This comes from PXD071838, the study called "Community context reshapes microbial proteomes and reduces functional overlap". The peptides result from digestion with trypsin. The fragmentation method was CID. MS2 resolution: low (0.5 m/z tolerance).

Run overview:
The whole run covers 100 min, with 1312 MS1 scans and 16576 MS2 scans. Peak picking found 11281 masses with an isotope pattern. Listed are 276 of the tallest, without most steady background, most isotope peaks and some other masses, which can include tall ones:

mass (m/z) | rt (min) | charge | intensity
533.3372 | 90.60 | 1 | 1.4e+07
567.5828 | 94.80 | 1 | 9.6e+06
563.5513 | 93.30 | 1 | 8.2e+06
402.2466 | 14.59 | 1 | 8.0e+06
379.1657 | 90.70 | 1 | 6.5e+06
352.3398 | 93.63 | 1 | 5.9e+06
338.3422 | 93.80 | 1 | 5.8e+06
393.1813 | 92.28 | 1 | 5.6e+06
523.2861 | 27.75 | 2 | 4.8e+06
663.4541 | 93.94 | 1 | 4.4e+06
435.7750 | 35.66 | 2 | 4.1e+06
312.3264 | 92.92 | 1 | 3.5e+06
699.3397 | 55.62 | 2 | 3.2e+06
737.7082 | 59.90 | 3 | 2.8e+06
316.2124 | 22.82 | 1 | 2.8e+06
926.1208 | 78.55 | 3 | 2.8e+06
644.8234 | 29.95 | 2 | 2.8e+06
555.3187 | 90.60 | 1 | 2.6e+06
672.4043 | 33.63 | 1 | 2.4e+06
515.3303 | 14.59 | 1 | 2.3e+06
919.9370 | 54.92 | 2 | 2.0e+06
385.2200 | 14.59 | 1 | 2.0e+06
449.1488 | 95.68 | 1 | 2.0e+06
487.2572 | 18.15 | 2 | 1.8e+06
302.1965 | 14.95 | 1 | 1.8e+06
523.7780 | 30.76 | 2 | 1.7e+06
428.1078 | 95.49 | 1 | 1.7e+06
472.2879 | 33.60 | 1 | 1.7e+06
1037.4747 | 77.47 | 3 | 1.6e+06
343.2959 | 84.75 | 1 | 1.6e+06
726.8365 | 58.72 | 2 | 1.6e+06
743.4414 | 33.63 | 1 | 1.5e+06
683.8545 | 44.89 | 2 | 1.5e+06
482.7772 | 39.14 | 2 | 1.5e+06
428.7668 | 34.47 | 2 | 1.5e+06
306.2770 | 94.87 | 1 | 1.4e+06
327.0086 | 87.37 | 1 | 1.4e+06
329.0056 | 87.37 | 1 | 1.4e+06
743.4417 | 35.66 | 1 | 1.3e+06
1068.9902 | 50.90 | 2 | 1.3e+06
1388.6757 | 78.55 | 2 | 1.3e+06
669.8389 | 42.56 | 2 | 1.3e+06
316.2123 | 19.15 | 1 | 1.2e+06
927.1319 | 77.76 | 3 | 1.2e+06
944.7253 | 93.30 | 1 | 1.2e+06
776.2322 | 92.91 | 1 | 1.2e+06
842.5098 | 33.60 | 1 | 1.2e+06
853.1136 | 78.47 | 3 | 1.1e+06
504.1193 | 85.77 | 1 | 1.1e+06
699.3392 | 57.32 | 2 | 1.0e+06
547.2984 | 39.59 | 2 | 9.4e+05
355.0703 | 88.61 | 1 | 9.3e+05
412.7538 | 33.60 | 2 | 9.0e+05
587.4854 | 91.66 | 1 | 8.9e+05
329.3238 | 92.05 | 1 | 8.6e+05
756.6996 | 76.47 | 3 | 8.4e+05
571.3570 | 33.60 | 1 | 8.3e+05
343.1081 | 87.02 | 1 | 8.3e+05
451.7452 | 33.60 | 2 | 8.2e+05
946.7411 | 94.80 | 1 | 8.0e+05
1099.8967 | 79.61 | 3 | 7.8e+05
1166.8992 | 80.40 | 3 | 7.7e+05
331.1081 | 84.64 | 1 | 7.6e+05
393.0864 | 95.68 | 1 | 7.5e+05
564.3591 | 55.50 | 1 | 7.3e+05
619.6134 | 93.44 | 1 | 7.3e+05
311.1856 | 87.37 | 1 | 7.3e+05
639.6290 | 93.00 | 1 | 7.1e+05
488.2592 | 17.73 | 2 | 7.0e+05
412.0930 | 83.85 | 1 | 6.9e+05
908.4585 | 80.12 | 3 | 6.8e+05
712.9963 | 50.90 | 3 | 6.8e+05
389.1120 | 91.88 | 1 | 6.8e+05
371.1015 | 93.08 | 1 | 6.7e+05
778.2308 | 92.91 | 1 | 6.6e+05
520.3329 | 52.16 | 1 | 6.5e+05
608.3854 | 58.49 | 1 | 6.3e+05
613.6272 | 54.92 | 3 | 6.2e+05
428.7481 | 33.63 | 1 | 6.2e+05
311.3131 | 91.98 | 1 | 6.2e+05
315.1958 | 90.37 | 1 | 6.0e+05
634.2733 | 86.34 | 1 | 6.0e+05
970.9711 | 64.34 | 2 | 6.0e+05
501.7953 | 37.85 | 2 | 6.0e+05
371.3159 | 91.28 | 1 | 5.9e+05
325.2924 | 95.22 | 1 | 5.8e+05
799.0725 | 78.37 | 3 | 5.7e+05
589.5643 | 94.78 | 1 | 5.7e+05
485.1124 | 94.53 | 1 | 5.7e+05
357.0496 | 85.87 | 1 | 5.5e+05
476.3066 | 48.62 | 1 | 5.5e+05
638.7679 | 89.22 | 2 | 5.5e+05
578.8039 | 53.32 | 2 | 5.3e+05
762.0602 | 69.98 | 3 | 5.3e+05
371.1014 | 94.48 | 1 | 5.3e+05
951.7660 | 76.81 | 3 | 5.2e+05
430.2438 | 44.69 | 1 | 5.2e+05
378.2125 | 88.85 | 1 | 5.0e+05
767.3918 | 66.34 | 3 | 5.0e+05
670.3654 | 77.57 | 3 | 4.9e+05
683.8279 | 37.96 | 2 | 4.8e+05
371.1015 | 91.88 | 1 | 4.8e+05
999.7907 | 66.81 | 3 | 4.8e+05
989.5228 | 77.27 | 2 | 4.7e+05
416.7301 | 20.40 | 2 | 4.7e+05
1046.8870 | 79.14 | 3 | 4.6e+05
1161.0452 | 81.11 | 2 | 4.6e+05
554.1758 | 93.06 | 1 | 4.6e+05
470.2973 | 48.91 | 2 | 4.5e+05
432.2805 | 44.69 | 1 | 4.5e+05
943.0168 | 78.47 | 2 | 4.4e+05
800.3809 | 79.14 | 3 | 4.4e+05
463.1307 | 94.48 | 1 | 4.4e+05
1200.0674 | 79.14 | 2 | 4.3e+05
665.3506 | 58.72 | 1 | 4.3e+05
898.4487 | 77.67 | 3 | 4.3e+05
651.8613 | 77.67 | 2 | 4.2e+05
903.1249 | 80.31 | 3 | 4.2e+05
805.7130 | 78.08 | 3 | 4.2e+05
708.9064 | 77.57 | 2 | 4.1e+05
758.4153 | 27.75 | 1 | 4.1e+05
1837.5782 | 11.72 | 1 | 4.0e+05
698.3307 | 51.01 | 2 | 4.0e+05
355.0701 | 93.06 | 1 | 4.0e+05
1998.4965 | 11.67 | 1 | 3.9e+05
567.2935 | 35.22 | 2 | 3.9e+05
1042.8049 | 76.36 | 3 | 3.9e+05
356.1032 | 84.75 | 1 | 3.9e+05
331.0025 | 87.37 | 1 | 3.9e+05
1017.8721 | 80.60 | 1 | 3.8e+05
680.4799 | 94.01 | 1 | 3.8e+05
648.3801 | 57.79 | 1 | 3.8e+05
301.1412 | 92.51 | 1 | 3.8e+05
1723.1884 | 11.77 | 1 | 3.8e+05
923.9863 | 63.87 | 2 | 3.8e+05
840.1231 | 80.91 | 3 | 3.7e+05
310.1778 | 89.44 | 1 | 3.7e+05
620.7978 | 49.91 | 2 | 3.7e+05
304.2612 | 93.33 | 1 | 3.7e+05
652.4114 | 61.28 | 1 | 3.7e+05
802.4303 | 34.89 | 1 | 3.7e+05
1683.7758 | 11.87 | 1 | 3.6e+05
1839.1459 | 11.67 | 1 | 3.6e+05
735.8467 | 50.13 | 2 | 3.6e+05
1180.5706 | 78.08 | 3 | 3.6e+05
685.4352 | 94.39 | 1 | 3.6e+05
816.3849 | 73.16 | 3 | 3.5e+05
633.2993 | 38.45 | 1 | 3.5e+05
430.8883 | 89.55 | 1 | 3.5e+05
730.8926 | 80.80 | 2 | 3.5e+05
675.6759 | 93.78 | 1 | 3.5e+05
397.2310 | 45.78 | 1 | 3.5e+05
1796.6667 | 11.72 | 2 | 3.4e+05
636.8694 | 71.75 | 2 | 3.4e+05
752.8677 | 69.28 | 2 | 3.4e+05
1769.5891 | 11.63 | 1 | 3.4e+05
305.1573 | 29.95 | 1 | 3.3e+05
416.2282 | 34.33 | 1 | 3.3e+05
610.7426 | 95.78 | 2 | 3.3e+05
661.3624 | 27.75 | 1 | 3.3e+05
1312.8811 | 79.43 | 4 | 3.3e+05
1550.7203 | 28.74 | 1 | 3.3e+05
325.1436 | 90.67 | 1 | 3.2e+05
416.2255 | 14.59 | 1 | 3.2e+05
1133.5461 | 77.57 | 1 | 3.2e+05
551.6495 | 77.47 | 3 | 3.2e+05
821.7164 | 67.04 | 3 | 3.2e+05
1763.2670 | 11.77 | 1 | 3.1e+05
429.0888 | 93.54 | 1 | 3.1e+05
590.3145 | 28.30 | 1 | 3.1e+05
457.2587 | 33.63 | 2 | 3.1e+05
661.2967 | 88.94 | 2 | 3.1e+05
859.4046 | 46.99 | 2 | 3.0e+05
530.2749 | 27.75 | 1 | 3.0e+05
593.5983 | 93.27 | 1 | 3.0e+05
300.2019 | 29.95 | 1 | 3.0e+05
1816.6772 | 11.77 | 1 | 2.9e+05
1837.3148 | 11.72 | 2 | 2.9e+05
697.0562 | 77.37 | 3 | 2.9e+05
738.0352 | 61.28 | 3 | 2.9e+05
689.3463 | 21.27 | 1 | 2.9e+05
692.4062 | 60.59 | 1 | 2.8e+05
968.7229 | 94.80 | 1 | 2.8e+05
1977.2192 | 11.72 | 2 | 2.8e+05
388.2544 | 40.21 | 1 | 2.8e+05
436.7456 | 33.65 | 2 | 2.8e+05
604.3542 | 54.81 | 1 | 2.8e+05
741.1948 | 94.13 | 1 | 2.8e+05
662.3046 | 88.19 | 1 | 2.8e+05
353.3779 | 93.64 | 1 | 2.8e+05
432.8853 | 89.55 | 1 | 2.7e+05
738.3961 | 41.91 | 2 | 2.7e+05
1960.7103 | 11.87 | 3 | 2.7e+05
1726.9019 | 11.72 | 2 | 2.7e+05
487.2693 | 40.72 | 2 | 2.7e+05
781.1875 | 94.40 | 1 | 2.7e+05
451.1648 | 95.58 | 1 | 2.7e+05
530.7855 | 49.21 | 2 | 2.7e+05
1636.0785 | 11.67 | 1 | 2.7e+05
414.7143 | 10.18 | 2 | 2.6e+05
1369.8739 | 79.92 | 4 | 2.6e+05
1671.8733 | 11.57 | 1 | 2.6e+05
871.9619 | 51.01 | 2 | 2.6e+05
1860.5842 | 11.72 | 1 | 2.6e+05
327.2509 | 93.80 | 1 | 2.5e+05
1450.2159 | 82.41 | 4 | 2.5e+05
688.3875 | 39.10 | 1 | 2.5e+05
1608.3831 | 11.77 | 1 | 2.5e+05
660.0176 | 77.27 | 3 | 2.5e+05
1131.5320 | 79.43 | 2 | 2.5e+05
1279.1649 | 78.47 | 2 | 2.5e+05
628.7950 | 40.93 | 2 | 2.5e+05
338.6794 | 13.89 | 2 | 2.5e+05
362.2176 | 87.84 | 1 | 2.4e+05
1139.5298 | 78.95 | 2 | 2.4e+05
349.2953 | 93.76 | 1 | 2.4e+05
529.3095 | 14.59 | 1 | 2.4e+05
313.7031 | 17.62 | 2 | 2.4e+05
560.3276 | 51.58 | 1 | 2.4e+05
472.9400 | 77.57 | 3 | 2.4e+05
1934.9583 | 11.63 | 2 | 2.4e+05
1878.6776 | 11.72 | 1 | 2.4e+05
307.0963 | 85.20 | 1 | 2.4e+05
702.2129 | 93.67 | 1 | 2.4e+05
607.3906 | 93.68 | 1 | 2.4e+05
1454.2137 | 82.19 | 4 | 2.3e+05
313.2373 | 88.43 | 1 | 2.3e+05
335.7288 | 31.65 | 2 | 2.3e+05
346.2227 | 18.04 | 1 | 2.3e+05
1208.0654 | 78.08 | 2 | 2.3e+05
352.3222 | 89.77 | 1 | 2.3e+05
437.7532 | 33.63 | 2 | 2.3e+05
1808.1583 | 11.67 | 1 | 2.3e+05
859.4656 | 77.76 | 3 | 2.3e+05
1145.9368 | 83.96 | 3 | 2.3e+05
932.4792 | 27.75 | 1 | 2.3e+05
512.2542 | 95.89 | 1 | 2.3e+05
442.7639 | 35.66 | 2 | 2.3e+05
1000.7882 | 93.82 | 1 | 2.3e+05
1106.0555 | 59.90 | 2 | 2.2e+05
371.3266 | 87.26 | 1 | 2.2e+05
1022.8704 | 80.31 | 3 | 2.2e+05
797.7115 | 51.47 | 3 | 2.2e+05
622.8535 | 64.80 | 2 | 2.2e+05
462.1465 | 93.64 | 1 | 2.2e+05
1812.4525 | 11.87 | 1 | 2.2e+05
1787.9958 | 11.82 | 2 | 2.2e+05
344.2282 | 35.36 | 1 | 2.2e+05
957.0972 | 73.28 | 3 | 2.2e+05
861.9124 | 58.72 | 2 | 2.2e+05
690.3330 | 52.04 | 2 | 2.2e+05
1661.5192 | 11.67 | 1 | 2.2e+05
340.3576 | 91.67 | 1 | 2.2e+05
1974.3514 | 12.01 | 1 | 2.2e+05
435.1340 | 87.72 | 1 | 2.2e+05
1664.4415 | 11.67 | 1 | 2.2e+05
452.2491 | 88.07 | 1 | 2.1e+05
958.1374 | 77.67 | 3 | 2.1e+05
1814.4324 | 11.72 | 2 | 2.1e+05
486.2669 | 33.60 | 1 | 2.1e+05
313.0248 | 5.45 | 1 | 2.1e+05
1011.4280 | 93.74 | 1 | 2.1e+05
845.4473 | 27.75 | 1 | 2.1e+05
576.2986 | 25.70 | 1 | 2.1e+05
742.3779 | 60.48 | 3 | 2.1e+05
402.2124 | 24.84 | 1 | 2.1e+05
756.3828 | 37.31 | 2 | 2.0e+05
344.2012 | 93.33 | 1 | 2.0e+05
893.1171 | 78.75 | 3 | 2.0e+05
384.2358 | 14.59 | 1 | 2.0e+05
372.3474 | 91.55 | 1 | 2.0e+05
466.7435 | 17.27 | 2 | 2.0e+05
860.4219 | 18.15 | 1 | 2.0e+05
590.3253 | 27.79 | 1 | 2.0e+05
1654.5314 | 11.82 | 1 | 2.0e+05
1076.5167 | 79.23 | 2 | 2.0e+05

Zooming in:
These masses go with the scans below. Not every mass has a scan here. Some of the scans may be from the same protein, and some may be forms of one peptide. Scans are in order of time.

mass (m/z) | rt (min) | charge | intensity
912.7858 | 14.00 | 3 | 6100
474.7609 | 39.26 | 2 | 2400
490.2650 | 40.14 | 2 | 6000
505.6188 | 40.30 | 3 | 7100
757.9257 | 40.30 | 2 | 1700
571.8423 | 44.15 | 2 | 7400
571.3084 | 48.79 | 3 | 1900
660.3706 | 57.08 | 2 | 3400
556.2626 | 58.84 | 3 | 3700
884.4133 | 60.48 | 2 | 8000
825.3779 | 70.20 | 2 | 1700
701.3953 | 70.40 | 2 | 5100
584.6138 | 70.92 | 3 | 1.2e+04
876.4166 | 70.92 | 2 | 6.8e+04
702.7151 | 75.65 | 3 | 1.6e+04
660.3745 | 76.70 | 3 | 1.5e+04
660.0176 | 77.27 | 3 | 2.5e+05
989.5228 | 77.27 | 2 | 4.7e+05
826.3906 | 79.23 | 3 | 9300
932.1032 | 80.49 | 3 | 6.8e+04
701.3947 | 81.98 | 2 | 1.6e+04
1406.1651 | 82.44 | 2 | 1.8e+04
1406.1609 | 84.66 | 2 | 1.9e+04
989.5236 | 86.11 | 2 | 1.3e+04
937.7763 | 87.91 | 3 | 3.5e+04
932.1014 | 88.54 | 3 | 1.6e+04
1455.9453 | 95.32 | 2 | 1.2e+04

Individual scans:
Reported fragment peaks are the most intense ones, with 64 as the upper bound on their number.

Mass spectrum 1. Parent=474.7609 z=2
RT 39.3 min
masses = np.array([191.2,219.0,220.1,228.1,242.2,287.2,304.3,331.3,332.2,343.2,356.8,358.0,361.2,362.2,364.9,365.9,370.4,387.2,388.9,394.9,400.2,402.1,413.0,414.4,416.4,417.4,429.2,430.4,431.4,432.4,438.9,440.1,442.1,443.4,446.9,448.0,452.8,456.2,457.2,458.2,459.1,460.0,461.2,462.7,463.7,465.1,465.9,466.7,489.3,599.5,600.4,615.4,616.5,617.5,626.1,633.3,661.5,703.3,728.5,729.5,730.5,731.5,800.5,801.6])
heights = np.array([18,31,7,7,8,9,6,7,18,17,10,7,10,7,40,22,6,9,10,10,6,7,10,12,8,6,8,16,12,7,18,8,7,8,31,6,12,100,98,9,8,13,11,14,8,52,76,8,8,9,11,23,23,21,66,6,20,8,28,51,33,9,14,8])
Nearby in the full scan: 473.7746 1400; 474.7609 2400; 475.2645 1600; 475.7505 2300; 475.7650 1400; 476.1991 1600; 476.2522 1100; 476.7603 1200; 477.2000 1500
Likeliest peptide: no confident match

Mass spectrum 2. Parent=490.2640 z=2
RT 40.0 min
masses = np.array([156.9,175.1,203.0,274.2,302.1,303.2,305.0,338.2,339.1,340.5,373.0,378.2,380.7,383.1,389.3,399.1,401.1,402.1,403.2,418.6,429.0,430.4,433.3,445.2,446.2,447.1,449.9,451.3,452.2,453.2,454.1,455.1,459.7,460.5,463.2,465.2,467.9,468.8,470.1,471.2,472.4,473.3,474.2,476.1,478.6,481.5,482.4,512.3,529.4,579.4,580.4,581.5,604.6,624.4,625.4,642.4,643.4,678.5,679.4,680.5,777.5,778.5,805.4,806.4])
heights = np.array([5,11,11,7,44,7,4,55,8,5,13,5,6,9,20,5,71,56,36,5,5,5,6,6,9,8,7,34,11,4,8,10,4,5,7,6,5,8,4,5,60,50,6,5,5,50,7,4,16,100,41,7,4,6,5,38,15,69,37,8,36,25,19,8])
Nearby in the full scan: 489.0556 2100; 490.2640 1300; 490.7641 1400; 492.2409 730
Likeliest peptide: SDVLNLYR - moderate
From: DivIVA domain-containing protein (CGS50_003770, A0A2J4JSA9, Faecalibacterium prausnitzii), if the peptide is right
Explained peaks: 175.1 is a2 or y1, 203.0 is b2, 274.2 is a3, 302.1 is b3, 338.2 is y2, 389.3 is y6++, 433.3 is y3-H2O, 451.3 is y3, 452.2 is y3 isotope, 481.5 is precursor-H2O++, 512.3 is b5-NH3, 529.4 is b5, 624.4 is b6-H2O, 642.4 is b6, 643.4 is b6 isotope, 678.5 is y5, 679.4 is y5 isotope, 777.5 is y6, 805.4 is b7, 806.4 is b7 isotope

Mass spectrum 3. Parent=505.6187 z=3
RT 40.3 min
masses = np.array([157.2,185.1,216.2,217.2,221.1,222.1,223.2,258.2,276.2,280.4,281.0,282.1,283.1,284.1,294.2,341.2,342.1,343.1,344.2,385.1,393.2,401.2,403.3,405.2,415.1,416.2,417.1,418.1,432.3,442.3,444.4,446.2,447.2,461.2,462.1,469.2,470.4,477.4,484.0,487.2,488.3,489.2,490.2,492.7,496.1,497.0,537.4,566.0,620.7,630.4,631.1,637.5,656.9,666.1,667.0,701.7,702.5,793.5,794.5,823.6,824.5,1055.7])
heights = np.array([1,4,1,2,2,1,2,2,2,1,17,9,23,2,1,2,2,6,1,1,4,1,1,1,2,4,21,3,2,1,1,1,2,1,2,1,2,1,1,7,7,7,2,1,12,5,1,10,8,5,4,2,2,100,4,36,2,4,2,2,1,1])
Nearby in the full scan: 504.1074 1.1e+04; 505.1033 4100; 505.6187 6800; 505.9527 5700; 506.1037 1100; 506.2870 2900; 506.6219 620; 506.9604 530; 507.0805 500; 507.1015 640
Likeliest peptide: IAAEGLTAVAVKDEK - high
From: Elongation factor Ts (tsf, A0A1M5YT49, Butyrivibrio fibrisolvens)
Explained peaks: 185.1 is b2, 276.2 is y2, 566.0 is y11++, 620.7 is b13++, 630.4 is y12++, 666.1 is y13++, 701.7 is y14++

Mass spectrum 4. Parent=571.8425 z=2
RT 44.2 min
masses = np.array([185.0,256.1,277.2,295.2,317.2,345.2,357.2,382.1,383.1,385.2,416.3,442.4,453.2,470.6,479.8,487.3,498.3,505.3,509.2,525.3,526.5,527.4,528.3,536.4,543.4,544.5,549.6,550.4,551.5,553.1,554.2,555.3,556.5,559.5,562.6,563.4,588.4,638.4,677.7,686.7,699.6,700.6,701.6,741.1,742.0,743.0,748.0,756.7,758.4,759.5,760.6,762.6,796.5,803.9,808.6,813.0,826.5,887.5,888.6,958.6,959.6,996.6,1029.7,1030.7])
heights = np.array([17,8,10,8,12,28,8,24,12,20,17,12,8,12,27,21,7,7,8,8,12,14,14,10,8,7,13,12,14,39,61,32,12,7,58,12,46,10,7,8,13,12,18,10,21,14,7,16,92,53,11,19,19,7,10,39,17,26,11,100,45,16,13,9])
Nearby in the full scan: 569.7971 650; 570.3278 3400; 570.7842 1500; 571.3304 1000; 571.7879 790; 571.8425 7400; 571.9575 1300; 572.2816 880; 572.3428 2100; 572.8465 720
Likeliest peptide: IAAEGLTAVAVK - very high
From: Elongation factor Ts (tsf, A0A1M5YT49, Butyrivibrio fibrisolvens)
Explained peaks: 185.0 is b2, 256.1 is b3, 317.2 is y3, 357.2 is a4, 385.2 is b4, 416.3 is y4, 442.4 is b5, 479.8 is y10++, 487.3 is y5, 562.6 is precursor-H2O++, 588.4 is y6, 638.4 is b7-H2O, 701.6 is y7, 758.4 is y8, 759.5 is y8 isotope, 826.5 is b9, 887.5 is y9, 888.6 is y9 isotope, 958.6 is y10, 959.6 is y10 isotope, 996.6 is b11, 1029.7 is y11, 1030.7 is y11 isotope

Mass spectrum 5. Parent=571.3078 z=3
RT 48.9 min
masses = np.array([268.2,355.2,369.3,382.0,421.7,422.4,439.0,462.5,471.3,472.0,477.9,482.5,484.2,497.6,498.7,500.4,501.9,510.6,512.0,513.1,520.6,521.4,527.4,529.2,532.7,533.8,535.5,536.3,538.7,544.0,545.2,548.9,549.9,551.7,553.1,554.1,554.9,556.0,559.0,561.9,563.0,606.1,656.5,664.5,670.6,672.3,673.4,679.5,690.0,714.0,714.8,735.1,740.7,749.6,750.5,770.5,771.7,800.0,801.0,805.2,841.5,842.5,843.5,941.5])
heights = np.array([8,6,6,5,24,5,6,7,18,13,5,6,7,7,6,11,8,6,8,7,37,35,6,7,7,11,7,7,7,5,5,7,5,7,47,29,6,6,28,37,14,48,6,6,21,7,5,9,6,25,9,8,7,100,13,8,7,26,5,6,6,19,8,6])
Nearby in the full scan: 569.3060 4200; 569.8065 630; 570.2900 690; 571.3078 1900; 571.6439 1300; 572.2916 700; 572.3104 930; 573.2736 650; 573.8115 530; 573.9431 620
Likeliest peptide: LTASEGIVVPYVHGGGR - very high
From: Elongation factor Ts (tsf, A0A1M5YT49, Butyrivibrio fibrisolvens)
Explained peaks: 268.2 is b3-H2O, 355.2 is b4-H2O, 421.7 is y8++, 471.3 is y9++, 520.6 is y10++, 533.8 is y16+++, 606.1 is y12++, 670.6 is y13++, 672.3 is b7, 714.0 is y14++, 749.6 is y15++, 800.0 is y16++, 842.5 is y8, 843.5 is y8 isotope, 941.5 is y9

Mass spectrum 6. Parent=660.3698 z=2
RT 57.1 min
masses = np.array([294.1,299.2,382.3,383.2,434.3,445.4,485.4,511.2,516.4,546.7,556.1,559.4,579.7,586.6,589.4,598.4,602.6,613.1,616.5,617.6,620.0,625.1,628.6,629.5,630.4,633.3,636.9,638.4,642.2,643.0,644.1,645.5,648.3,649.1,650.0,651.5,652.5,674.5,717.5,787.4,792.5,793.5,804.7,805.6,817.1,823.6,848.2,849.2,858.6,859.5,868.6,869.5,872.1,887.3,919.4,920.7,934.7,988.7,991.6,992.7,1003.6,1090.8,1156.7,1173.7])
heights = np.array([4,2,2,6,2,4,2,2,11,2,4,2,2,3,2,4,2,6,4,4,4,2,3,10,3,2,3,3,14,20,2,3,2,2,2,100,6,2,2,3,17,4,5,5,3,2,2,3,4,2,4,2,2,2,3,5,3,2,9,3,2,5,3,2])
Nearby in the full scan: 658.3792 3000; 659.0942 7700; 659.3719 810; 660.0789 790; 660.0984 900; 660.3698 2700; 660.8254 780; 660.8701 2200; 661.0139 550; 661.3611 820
Likeliest peptide: QTVAQYIAQVAK - very high
From: Elongation factor Ts (tsf, A0A1M5YT49, Butyrivibrio fibrisolvens)
Explained peaks: 382.3 is b4-H2O, 383.2 is b4-NH3, 445.4 is y4, 516.4 is y5, 629.5 is y6, 630.4 is y6 isotope, 651.5 is precursor-H2O++, 674.5 is b6-NH3, 787.4 is b7-NH3, 792.5 is y7, 793.5 is y7 isotope, 858.6 is b8-NH3, 859.5 is b8-NH3 isotope, 920.7 is y8, 991.6 is y9, 992.7 is y9 isotope, 1003.6 is b9, 1090.8 is y10, 1156.7 is b11-NH3

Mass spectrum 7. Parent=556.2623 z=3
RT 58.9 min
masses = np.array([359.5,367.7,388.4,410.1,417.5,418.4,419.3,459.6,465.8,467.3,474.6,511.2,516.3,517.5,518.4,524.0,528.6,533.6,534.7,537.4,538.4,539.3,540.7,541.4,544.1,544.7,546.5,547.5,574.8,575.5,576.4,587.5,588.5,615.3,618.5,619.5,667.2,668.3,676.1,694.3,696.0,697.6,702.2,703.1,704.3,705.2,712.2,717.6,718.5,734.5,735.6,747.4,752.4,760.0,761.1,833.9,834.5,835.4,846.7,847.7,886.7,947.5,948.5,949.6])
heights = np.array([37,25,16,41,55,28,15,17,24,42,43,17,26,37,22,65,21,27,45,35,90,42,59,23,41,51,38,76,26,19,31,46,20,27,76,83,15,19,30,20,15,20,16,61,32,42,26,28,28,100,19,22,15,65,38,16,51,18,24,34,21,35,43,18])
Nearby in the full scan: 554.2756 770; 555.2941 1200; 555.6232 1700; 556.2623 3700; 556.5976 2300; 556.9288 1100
Likeliest peptide: QDNFAEEVM(ox)AQAGLK - very high
From: Elongation factor Ts (tsf, A0A1M5YT49, Butyrivibrio fibrisolvens)
Explained peaks: 367.7 is y7++, 388.4 is y4, 417.5 is y8++, 467.3 is b8++, 516.3 is y5, 540.7 is b9++, 546.5 is y10++, 576.4 is b5 or b10++, 587.5 is y6, 588.5 is y6 isotope, 676.1 is b12++, 704.3 is b13++, 734.5 is y7, 735.6 is y7 isotope, 834.5 is b7, 835.4 is b7 isotope

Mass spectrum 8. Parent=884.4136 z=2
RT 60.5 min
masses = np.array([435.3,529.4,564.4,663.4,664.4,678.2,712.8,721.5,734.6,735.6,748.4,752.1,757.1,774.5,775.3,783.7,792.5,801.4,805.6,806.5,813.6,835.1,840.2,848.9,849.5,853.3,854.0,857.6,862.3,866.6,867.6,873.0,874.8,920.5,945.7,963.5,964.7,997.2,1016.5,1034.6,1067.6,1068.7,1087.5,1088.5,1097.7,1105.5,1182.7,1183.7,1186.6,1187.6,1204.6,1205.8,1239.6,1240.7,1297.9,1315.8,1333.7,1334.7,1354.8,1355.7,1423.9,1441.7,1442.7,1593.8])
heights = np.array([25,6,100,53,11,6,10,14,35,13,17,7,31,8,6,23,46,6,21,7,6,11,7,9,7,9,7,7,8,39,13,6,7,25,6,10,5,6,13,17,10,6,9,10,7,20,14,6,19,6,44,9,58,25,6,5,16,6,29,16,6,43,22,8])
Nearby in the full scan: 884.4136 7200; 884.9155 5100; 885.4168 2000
Likeliest peptide: ALAASDGDM(ox)DAAVEFLR - very high
From: Elongation factor Ts (tsf, A0A1M5YT49, Butyrivibrio fibrisolvens)
Explained peaks: 435.3 is y3, 529.4 is b6, 564.4 is y4, 663.4 is y5, 664.4 is y5 isotope, 721.5 is y13++, 734.6 is y6, 735.6 is y6 isotope, 757.1 is y14++, 792.5 is y15++, 805.6 is y7, 806.5 is y7 isotope, 840.2 is y16-H2O++, 848.9 is y16++, 920.5 is y8, 963.5 is b10, 964.7 is b10 isotope, 1016.5 is b11-H2O, 1034.6 is b11, 1067.6 is y9, 1068.7 is y9 isotope, 1087.5 is b12-H2O, 1105.5 is b12, 1182.7 is y10, 1183.7 is y10 isotope, 1186.6 is b13-H2O, 1204.6 is b13, 1205.8 is b13 isotope, 1239.6 is y11, 1240.7 is y11 isotope, 1315.8 is b14-H2O, 1333.7 is b14, 1334.7 is b14 isotope, 1354.8 is y12, 1355.7 is y12 isotope, 1441.7 is y13, 1442.7 is y13 isotope, 1593.8 is b16

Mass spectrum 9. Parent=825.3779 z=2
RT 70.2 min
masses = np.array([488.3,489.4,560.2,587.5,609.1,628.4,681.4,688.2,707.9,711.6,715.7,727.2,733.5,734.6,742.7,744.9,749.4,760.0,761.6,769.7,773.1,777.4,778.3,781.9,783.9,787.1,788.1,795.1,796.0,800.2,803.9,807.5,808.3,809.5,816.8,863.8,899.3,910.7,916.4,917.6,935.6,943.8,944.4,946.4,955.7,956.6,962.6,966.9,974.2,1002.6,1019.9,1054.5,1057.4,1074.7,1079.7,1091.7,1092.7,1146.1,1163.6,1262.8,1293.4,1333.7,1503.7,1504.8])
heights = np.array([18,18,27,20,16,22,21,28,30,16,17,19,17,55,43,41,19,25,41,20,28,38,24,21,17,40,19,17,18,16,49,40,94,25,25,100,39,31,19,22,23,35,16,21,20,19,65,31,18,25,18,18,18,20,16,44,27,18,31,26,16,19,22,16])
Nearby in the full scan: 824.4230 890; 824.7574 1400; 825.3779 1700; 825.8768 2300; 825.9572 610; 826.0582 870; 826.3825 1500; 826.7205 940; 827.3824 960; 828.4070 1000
Likeliest peptide: (pyro)-QDNFAEEVM(ox)AQAGLK - very high
From: Elongation factor Ts (tsf, A0A1M5YT49, Butyrivibrio fibrisolvens)
Explained peaks: 488.3 is b4, 587.5 is y6, 688.2 is b6, 734.6 is y7, 816.8 is precursor-H2O++, 916.4 is b8, 962.6 is y9, 1074.7 is y10-NH3, 1091.7 is y10, 1092.7 is y10 isotope, 1333.7 is b12, 1503.7 is b14, 1504.8 is b14 isotope

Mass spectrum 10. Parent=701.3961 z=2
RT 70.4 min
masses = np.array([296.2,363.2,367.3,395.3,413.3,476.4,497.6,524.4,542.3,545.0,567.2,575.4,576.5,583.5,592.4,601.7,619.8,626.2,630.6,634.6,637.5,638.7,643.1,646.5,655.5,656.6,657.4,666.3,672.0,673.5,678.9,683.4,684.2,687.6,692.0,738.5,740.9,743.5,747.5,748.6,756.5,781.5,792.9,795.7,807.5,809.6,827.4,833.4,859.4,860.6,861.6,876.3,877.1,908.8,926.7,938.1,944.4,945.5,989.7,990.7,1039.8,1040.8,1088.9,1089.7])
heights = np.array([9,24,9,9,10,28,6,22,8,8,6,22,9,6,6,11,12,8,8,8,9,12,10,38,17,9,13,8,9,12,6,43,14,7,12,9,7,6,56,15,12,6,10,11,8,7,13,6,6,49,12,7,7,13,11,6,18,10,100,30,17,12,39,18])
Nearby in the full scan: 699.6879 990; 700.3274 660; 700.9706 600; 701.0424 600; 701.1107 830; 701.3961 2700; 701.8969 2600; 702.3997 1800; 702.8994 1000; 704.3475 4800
Likeliest peptide: EALVEITAVISEK - very high
From: Elongation factor Ts (tsf, A0A1M5YT49, Butyrivibrio fibrisolvens)
Explained peaks: 296.2 is b3-H2O, 363.2 is y3, 395.3 is b4-H2O, 413.3 is b4, 476.4 is y4, 524.4 is b5-H2O, 542.3 is b5, 545.0 is y10++, 575.4 is y5, 576.5 is y5 isotope, 592.4 is y11-H2O++, 601.7 is y11++, 637.5 is b6-H2O, 646.5 is y6, 655.5 is b6, 656.6 is b6 isotope, 738.5 is b7-H2O, 747.5 is y7, 748.6 is y7 isotope, 756.5 is b7, 809.6 is b8-H2O, 827.4 is b8, 860.6 is y8, 861.6 is y8 isotope, 926.7 is b9, 989.7 is y9, 990.7 is y9 isotope, 1039.8 is b10, 1040.8 is b10 isotope, 1088.9 is y10, 1089.7 is y10 isotope

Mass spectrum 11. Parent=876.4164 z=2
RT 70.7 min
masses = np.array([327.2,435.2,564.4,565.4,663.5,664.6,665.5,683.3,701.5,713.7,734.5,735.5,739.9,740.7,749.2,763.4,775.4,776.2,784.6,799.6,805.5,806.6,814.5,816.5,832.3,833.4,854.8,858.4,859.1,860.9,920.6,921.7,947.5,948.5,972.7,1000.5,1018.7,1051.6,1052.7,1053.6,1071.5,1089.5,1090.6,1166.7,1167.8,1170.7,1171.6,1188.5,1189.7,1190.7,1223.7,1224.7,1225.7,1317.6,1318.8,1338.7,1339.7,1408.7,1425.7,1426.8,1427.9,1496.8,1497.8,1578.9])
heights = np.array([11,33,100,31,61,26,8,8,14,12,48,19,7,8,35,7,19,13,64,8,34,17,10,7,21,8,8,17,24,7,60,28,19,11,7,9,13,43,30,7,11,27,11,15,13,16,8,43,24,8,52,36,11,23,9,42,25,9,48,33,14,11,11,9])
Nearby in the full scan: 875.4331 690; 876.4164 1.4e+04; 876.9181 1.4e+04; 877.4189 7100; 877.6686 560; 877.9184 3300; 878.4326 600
Against scan 8, the neutral mass is about 15.99 Da lighter. The peaks in common include that scan's y3, y4, y5, y6, y7 and y8. Shifted by that mass: that scan's b10 to 947.5, b12 to 1089.5, b13 to 1188.5, b14 to 1317.6, y9 to 1051.6.
Likeliest peptide: ALAASDGDMDAAVEFLR - very high
From: Elongation factor Ts (tsf, A0A1M5YT49, Butyrivibrio fibrisolvens)
Explained peaks: 327.2 is b4, 435.2 is y3, 564.4 is y4, 565.4 is y4 isotope, 663.5 is y5, 664.6 is y5 isotope, 683.3 is b8-H2O, 701.5 is b8, 713.7 is y13++, 734.5 is y6, 735.5 is y6 isotope, 739.9 is y14-H2O++, 749.2 is y14++, 775.4 is y15-H2O++, 784.6 is y15++, 805.5 is y7, 806.6 is y7 isotope, 832.3 is b9 or y16-H2O++, 920.6 is y8, 921.7 is y8 isotope, 947.5 is b10, 948.5 is b10 isotope, 1000.5 is b11-H2O, 1051.6 is y9, 1052.7 is y9 isotope, 1071.5 is b12-H2O, 1089.5 is b12, 1090.6 is b12 isotope, 1166.7 is y10, 1167.8 is y10 isotope, 1188.5 is b13, 1223.7 is y11, 1224.7 is y11 isotope, 1317.6 is b14, 1318.8 is b14 isotope, 1338.7 is y12, 1339.7 is y12 isotope, 1408.7 is y13-NH3, 1425.7 is y13, 1426.8 is y13 isotope, 1496.8 is y14, 1497.8 is y14 isotope

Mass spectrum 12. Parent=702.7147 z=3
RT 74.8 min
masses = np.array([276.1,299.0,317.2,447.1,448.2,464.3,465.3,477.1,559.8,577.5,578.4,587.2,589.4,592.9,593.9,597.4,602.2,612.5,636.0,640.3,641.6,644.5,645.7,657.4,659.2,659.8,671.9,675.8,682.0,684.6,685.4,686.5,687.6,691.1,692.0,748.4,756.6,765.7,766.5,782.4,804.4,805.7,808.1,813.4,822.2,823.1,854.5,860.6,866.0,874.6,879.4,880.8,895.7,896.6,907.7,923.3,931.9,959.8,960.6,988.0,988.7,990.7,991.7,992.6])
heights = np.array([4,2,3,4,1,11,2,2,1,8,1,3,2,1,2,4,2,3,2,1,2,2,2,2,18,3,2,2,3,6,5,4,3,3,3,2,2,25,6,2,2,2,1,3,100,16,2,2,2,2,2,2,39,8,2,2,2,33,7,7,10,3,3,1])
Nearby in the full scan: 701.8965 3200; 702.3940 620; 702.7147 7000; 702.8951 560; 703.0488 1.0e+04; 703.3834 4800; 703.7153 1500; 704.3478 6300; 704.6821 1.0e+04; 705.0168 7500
Likeliest peptide: KAVVTLTEDSKDIEIFQGL - very high
From: Large ribosomal subunit protein uL23 (rplW, A0A1M5ZRX1, Butyrivibrio fibrisolvens)
Explained peaks: 317.2 is y3, 464.3 is y4, 465.3 is y4 isotope, 577.5 is y5, 578.4 is y5 isotope, 587.2 is b11++, 612.5 is b6, 659.2 is b18+++, 765.7 is b14++, 822.2 is b15++, 895.7 is b16++, 959.8 is b17++

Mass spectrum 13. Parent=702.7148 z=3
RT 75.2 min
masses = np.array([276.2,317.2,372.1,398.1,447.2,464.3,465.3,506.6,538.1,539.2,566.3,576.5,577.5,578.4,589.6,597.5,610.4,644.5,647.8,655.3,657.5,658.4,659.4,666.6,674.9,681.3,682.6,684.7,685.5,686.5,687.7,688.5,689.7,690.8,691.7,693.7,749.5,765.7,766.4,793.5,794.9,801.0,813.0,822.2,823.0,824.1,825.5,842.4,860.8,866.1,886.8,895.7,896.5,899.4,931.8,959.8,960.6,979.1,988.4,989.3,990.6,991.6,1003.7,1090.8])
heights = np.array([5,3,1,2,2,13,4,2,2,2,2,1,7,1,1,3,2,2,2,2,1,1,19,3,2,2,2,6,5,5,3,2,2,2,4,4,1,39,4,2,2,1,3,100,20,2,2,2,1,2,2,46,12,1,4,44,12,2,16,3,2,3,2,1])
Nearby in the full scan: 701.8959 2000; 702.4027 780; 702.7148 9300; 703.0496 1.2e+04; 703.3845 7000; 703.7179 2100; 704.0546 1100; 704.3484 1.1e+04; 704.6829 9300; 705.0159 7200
Same precursor as scan 12 and at about the same time. The peaks in common include scan 12's b14++, b15++, b16++, b17++, b18+++, y3, y4 and y5.
Likeliest peptide: KAVVTLTEDSKDIEIFQGL - very high
From: Large ribosomal subunit protein uL23 (rplW, A0A1M5ZRX1, Butyrivibrio fibrisolvens)
Explained peaks: 317.2 is y3, 447.2 is y4-NH3, 464.3 is y4, 465.3 is y4 isotope, 577.5 is y5, 578.4 is y5 isotope, 659.4 is b18+++, 765.7 is b14++, 813.0 is b15-H2O++, 822.2 is b15++, 895.7 is b16++, 959.8 is b17++, 988.4 is b18++

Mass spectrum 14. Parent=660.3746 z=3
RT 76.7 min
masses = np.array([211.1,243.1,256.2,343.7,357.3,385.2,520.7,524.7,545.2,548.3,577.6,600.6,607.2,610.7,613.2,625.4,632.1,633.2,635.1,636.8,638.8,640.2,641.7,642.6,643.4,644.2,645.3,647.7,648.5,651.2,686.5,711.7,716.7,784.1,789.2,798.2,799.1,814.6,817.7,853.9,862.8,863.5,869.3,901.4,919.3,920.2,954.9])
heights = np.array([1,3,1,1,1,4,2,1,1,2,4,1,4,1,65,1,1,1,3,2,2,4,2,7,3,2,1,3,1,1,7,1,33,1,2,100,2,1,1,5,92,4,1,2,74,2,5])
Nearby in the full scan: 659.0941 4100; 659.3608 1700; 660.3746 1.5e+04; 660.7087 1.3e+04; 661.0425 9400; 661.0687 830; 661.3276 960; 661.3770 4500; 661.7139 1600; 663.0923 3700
Likeliest peptide: AALEYYDIILKPVLTEK - very high
From: Large ribosomal subunit protein uL23 (rplW, A0A1M5ZRX1, Butyrivibrio fibrisolvens)
Explained peaks: 385.2 is b4, 548.3 is b5, 577.6 is y10++, 613.2 is y15+++, 635.1 is y11++, 636.8 is y16+++, 647.7 is b11++, 686.5 is y6, 716.7 is y12++, 789.2 is y13-H2O++, 798.2 is y13++, 862.8 is y14++, 919.3 is y15++, 954.9 is y16++

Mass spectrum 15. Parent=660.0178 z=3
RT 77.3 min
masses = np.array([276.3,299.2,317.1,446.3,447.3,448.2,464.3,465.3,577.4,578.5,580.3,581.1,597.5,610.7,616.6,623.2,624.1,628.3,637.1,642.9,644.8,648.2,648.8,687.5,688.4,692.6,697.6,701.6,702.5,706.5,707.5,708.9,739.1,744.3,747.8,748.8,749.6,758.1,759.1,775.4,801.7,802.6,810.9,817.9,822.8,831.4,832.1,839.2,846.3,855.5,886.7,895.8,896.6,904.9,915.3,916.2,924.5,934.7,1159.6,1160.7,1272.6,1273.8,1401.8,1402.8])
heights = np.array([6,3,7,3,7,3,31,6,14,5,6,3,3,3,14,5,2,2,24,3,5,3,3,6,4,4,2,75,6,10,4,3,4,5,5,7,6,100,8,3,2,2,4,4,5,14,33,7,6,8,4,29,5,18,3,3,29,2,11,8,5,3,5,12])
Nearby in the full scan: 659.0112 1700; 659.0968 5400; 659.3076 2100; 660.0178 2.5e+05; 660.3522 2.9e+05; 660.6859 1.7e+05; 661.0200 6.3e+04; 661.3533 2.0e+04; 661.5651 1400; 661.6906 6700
Relative to scan 12, this peptide measures about 128.09 Da lighter. Shared peaks include that scan's y3, y4 and y5. Moved by the same mass, divided by the ion's charge: that scan's b14++ to 701.6 (b13++ here), b15++ to 758.1 (b14++ here), b16++ to 831.4 (b15++ here).
Likeliest peptide: AVVTLTEDSKDIEIFQGL - very high
From: Large ribosomal subunit protein uL23 (rplW, A0A1M5ZRX1, Butyrivibrio fibrisolvens)
Explained peaks: 299.2 is y3-H2O, 317.1 is y3, 446.3 is y4-H2O, 447.3 is y4-NH3, 448.2 is y4-NH3 isotope, 464.3 is y4, 465.3 is y4 isotope, 577.4 is y5, 578.5 is y5 isotope, 580.3 is b11++, 637.1 is b12++, 697.6 is y12++, 701.6 is b13++, 706.5 is y6, 707.5 is y6 isotope, 747.8 is y13++, 758.1 is b14++, 831.4 is b15++, 895.8 is b16++ or y16-H2O++, 904.9 is y16++, 924.5 is b17++, 934.7 is y8, 1159.6 is b11, 1160.7 is b11 isotope, 1272.6 is b12, 1273.8 is b12 isotope, 1401.8 is b13

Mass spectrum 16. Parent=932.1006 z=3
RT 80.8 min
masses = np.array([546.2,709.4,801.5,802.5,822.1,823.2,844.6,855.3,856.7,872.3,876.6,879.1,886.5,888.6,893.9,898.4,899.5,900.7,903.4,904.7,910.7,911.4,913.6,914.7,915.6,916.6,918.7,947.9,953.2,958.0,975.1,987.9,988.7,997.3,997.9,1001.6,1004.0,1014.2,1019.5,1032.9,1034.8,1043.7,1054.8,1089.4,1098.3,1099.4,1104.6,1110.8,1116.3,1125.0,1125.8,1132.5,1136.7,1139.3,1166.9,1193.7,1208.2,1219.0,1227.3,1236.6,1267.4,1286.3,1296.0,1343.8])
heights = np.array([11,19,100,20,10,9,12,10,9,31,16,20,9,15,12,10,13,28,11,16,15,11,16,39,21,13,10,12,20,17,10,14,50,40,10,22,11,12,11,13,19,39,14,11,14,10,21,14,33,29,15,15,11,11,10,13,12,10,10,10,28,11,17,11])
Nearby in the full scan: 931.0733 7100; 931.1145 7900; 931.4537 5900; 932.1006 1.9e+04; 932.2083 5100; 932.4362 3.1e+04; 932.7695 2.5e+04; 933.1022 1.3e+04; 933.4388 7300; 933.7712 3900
Likeliest peptide: (pyro)-QTEGFYYFIQFDAEATVPAELESR - high
From: Small ribosomal subunit protein bS6 (rpsF, A0A1M5Y0I8, Butyrivibrio fibrisolvens)
Explained peaks: 709.4 is b6, 801.5 is y7, 802.5 is y7 isotope, 872.3 is b7, 888.6 is y16++ or b15-H2O++, 900.7 is y8, 947.9 is b16++, 988.7 is b17-H2O++, 997.3 is b17++, 1001.6 is y9, 1019.5 is b8, 1043.7 is y18++, 1116.3 is y19-H2O++, 1125.0 is y19++, 1132.5 is b9, 1193.7 is b21-H2O++, 1227.3 is y21++, 1267.4 is b22++

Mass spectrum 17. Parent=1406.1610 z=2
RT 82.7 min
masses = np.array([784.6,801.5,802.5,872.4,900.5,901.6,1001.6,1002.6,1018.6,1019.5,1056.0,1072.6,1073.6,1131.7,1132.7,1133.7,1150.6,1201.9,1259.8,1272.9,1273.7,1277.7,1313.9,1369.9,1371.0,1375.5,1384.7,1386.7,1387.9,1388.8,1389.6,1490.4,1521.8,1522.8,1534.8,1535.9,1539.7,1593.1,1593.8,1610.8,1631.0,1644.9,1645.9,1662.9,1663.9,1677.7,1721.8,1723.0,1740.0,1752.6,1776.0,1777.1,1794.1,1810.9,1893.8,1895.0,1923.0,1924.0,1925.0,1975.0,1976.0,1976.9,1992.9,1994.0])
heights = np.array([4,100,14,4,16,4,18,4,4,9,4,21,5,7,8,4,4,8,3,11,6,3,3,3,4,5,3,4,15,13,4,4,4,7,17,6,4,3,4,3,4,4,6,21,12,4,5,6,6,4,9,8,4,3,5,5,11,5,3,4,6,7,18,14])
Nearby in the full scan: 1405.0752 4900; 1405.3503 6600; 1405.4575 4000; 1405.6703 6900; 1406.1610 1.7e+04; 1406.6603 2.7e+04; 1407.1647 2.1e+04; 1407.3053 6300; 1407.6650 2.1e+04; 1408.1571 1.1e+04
Relative to scan 16, this peptide measures about 17.03 Da heavier. Recurring here: that scan's y7, y8 and y9.
Likeliest peptide: QTEGFYYFIQFDAEATVPAELESR - high
From: Small ribosomal subunit protein bS6 (rpsF, A0A1M5Y0I8, Butyrivibrio fibrisolvens)
Explained peaks: 801.5 is y7, 802.5 is y7 isotope, 872.4 is b7-NH3, 900.5 is y8, 901.6 is y8 isotope, 1001.6 is y9, 1002.6 is y9 isotope, 1018.6 is b8-H2O, 1019.5 is b8-NH3, 1072.6 is y10, 1073.6 is y10 isotope, 1131.7 is b9-H2O, 1132.7 is b9-NH3, 1133.7 is b9-NH3 isotope, 1201.9 is y11, 1272.9 is y12, 1273.7 is y12 isotope, 1277.7 is b10, 1387.9 is y13, 1388.8 is y13 isotope, 1521.8 is b12-H2O, 1522.8 is b12-NH3, 1534.8 is y14, 1535.9 is y14 isotope, 1539.7 is b12, 1593.8 is b13-NH3, 1610.8 is b13, 1644.9 is y15-H2O, 1645.9 is y15-NH3, 1662.9 is y15, 1663.9 is y15 isotope, 1721.8 is b14-H2O, 1740.0 is b14, 1776.0 is y16, 1777.1 is y16 isotope, 1810.9 is b15, 1923.0 is y17, 1924.0 is y17 isotope, 1992.9 is b17-H2O

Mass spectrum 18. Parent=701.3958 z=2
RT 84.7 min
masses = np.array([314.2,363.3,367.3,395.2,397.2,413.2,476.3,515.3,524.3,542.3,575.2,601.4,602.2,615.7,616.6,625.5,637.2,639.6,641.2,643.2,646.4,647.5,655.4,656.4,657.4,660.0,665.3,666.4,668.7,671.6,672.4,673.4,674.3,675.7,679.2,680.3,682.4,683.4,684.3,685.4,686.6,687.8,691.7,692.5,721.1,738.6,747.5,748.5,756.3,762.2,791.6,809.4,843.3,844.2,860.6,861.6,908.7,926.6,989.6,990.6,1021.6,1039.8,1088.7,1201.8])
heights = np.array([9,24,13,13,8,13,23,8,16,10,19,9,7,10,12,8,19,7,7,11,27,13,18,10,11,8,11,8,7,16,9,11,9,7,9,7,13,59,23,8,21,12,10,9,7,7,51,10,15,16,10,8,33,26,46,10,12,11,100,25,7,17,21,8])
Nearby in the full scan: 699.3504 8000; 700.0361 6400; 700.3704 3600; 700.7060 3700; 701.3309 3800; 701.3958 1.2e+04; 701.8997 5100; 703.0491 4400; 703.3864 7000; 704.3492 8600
Same precursor as scan 10, but 14 min later. The peaks in common include scan 10's y3, y4, y6, y7, y8, y9, y10 and y11++.
Likeliest peptide: EALVEITAVISEK - very high
From: Elongation factor Ts (tsf, A0A1M5YT49, Butyrivibrio fibrisolvens)
Explained peaks: 314.2 is b3, 363.3 is y3, 395.2 is b4-H2O, 413.2 is b4, 476.3 is y4, 524.3 is b5-H2O, 542.3 is b5, 601.4 is y11++, 646.4 is y6, 647.5 is y6 isotope, 655.4 is b6, 656.4 is b6 isotope, 738.6 is b7-H2O, 747.5 is y7, 748.5 is y7 isotope, 756.3 is b7, 809.4 is b8-H2O, 860.6 is y8, 861.6 is y8 isotope, 926.6 is b9, 989.6 is y9, 990.6 is y9 isotope, 1021.6 is b10-H2O, 1039.8 is b10, 1088.7 is y10, 1201.8 is y11

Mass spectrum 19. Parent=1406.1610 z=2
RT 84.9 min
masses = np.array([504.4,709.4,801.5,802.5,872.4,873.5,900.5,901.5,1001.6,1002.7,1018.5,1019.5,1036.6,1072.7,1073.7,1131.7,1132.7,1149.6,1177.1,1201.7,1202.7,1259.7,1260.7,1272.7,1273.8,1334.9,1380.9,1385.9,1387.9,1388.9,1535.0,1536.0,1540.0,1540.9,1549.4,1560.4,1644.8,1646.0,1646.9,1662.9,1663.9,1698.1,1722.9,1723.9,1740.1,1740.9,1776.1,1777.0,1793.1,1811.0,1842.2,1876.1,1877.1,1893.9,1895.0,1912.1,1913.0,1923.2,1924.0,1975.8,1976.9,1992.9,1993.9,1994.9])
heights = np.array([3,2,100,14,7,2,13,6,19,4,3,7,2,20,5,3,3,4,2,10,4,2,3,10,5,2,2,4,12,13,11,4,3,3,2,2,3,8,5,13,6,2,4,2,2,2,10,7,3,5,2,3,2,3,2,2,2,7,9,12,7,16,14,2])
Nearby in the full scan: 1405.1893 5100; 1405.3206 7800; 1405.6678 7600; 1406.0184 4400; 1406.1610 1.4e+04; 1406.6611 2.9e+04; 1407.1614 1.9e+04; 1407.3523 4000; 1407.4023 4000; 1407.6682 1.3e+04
Same precursor as scan 17, but 2 min later. The peaks in common include that scan's y10, y11, y12, y13, y14, y15, y16 and y17.
Likeliest peptide: QTEGFYYFIQFDAEATVPAELESR - very high
From: Small ribosomal subunit protein bS6 (rpsF, A0A1M5Y0I8, Butyrivibrio fibrisolvens)
Explained peaks: 504.4 is y4, 709.4 is b6-NH3, 801.5 is y7, 802.5 is y7 isotope, 872.4 is b7-NH3, 873.5 is b7-NH3 isotope, 900.5 is y8, 901.5 is y8 isotope, 1001.6 is y9, 1002.7 is y9 isotope, 1018.5 is b8-H2O, 1019.5 is b8-NH3, 1036.6 is b8, 1072.7 is y10, 1073.7 is y10 isotope, 1131.7 is b9-H2O, 1132.7 is b9-NH3, 1149.6 is b9, 1201.7 is y11, 1202.7 is y11 isotope, 1259.7 is b10-H2O, 1260.7 is b10-NH3, 1272.7 is y12, 1273.8 is y12 isotope, 1387.9 is y13, 1535.0 is y14, 1536.0 is y14 isotope, 1540.0 is b12, 1540.9 is b12 isotope, 1644.8 is y15-H2O, 1646.0 is y15-NH3, 1646.9 is y15-NH3 isotope, 1662.9 is y15, 1663.9 is y15 isotope, 1722.9 is b14-NH3, 1723.9 is b14-NH3 isotope, 1776.1 is y16, 1777.0 is y16 isotope, 1793.1 is b15-H2O, 1811.0 is b15, 1893.9 is b16-H2O, 1912.1 is b16, 1913.0 is b16 isotope, 1923.2 is y17, 1992.9 is b17-H2O, 1993.9 is b17-H2O isotope

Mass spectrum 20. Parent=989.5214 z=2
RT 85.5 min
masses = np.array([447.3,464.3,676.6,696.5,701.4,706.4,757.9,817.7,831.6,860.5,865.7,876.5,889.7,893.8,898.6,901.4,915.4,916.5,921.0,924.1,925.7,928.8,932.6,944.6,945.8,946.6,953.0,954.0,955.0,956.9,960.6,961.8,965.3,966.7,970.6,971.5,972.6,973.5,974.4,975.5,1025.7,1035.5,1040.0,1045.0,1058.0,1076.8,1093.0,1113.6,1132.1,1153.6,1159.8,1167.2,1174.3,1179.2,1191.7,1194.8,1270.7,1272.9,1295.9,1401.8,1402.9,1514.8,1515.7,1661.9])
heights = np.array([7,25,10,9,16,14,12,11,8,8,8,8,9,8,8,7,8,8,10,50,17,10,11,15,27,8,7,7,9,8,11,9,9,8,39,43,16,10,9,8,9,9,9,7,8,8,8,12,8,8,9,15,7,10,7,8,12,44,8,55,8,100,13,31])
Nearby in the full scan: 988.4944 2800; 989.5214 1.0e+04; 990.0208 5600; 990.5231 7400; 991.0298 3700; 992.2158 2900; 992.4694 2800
The same neutral mass as scan 15, at another charge, but 8 min later. Shared peaks include that scan's b12, b13, b13++, b15++, b17++, y4 and y6.
Likeliest peptide: AVVTLTEDSKDIEIFQGL - very high
From: Large ribosomal subunit protein uL23 (rplW, A0A1M5ZRX1, Butyrivibrio fibrisolvens)
Explained peaks: 447.3 is y4-NH3, 464.3 is y4, 696.5 is b7-H2O, 701.4 is b13++, 706.4 is y6, 831.6 is b15++, 898.6 is b9-H2O, 924.1 is b17++, 954.0 is y17++, 1272.9 is b12, 1401.8 is b13, 1402.9 is b13 isotope, 1514.8 is b14, 1515.7 is b14 isotope, 1661.9 is b15

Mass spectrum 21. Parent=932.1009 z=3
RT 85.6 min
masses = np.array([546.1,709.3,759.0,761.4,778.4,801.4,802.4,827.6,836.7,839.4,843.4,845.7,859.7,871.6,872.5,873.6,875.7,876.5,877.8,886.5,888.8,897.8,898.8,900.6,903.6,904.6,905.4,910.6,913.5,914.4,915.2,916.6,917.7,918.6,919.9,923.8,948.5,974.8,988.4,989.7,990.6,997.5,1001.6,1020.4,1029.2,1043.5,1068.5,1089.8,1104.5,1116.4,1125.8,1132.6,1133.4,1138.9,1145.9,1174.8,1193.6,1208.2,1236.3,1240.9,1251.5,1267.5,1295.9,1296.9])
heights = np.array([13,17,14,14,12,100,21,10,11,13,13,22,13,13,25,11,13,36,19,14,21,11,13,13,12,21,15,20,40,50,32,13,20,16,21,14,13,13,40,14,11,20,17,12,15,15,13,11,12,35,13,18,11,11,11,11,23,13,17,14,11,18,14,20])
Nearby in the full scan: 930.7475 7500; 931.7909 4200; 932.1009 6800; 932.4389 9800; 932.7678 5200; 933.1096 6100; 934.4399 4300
Same precursor as scan 16, but 5 min later. Recurring here: that scan's b6, b7, b9, b17++, y7, y8 and y9.
Likeliest peptide: (pyro)-QTEGFYYFIQFDAEATVPAELESR - high
From: Small ribosomal subunit protein bS6 (rpsF, A0A1M5Y0I8, Butyrivibrio fibrisolvens)
Explained peaks: 709.3 is b6, 801.4 is y7, 802.4 is y7 isotope, 872.5 is b7, 873.6 is b7 isotope, 900.6 is y8, 988.4 is b17-H2O++, 997.5 is b17++, 1001.6 is y9, 1104.5 is a9, 1132.6 is b9, 1133.4 is b9 isotope

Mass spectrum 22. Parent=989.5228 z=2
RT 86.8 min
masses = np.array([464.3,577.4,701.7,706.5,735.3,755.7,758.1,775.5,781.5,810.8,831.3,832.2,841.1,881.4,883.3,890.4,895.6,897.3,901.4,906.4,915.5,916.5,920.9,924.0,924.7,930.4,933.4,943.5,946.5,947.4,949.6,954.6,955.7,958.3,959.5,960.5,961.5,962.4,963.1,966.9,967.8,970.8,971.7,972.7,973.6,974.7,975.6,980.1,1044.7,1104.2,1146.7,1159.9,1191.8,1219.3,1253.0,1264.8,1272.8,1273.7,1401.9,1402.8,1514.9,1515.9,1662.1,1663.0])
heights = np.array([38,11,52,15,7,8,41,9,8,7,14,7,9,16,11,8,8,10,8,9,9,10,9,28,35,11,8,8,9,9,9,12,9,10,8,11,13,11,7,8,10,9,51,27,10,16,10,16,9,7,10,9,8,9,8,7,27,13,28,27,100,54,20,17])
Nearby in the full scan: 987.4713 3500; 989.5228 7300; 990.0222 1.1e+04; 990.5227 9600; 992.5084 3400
The same neutral mass as scan 15, in a different charge state, but 9 min later. The peaks in common include scan 15's b12, b13, b13++, b14++, b17++, y4, y5 and y6.
Likeliest peptide: AVVTLTEDSKDIEIFQGL - very high
From: Large ribosomal subunit protein uL23 (rplW, A0A1M5ZRX1, Butyrivibrio fibrisolvens)
Explained peaks: 464.3 is y4, 577.4 is y5, 701.7 is b13++, 706.5 is y6, 758.1 is b14++, 916.5 is b9, 924.0 is b17++, 1044.7 is b10 or y9-H2O, 1264.8 is y11, 1272.8 is b12, 1273.7 is b12 isotope, 1401.9 is b13, 1402.8 is b13 isotope, 1514.9 is b14, 1515.9 is b14 isotope, 1662.1 is b15, 1663.0 is b15 isotope

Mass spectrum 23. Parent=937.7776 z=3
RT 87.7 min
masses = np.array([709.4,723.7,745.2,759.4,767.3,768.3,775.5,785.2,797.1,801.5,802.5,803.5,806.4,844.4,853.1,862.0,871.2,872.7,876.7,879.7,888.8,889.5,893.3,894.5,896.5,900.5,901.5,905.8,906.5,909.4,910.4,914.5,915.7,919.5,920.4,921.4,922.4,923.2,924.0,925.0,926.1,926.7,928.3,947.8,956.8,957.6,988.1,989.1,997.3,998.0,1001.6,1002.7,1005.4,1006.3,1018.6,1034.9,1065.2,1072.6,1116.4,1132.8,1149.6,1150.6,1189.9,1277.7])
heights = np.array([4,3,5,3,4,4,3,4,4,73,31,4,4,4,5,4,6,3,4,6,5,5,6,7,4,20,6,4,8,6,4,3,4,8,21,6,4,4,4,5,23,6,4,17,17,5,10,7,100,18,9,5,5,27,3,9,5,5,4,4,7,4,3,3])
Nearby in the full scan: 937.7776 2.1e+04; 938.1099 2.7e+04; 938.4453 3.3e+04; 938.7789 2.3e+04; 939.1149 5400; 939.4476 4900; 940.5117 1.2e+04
The same neutral mass as scan 17, at another charge, but 5 min later. The peaks in common include scan 17's b10, y7, y8, y9 and y10.
Likeliest peptide: QTEGFYYFIQFDAEATVPAELESR - high
From: Small ribosomal subunit protein bS6 (rpsF, A0A1M5Y0I8, Butyrivibrio fibrisolvens)
Explained peaks: 801.5 is y7, 802.5 is y7 isotope, 900.5 is y8, 901.5 is y8 isotope, 956.8 is b16++, 997.3 is b17-H2O++, 1001.6 is y9, 1002.7 is y9 isotope, 1006.3 is b17++, 1034.9 is y18-H2O++ or y18-NH3++, 1072.6 is y10, 1149.6 is b9, 1150.6 is b9 isotope, 1277.7 is b10

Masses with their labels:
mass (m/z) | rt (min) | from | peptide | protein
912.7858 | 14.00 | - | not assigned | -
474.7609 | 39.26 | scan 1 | not assigned | -
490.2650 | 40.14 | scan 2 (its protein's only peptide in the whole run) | SDVLNLYR (uncertain) | DivIVA domain-containing protein (A0A2J4JSA9), if the peptide is right (rests on one peptide)
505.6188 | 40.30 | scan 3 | IAAEGLTAVAVKDEK | tsf
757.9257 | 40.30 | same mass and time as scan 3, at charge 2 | IAAEGLTAVAVKDEK | tsf
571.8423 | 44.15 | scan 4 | IAAEGLTAVAVK | tsf
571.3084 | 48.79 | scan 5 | LTASEGIVVPYVHGGGR | tsf
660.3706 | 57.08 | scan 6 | QTVAQYIAQVAK | tsf
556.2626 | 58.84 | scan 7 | QDNFAEEVM(ox)AQAGLK | tsf
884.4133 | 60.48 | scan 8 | ALAASDGDM(ox)DAAVEFLR | tsf
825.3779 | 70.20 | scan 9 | (pyro)-QDNFAEEVM(ox)AQAGLK | tsf
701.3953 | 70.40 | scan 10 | EALVEITAVISEK | tsf
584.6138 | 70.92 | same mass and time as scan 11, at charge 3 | ALAASDGDMDAAVEFLR | tsf
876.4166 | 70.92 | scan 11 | ALAASDGDMDAAVEFLR | tsf
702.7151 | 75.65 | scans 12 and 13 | KAVVTLTEDSKDIEIFQGL | rplW
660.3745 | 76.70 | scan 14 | AALEYYDIILKPVLTEK | rplW
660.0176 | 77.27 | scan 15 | AVVTLTEDSKDIEIFQGL | rplW
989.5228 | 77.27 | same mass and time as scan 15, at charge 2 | AVVTLTEDSKDIEIFQGL | rplW
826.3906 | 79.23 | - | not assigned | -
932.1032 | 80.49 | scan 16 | (pyro)-QTEGFYYFIQFDAEATVPAELESR | rpsF
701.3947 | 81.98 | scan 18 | EALVEITAVISEK | tsf
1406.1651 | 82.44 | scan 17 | QTEGFYYFIQFDAEATVPAELESR | rpsF
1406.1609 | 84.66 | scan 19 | QTEGFYYFIQFDAEATVPAELESR | rpsF
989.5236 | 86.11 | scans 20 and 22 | AVVTLTEDSKDIEIFQGL | rplW
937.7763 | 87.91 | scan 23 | QTEGFYYFIQFDAEATVPAELESR | rpsF
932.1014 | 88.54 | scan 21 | (pyro)-QTEGFYYFIQFDAEATVPAELESR | rpsF
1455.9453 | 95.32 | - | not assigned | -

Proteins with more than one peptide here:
- Scans 3, 4, 5, 6, 7, 8, 9, 10, 11 and 18: 7 peptides of Elongation factor Ts (tsf, A0A1M5YT49, Butyrivibrio fibrisolvens). These scans cover residues 26-42, 56-70, 127-139, 148-164, 268-279 and 303-317 of its 317 residues.
- Scans 12, 13, 14, 15, 20 and 22: 3 peptides of Large ribosomal subunit protein uL23 (rplW, A0A1M5ZRX1, Butyrivibrio fibrisolvens). These scans cover residues 2-18 and 81-99 of its 99 residues.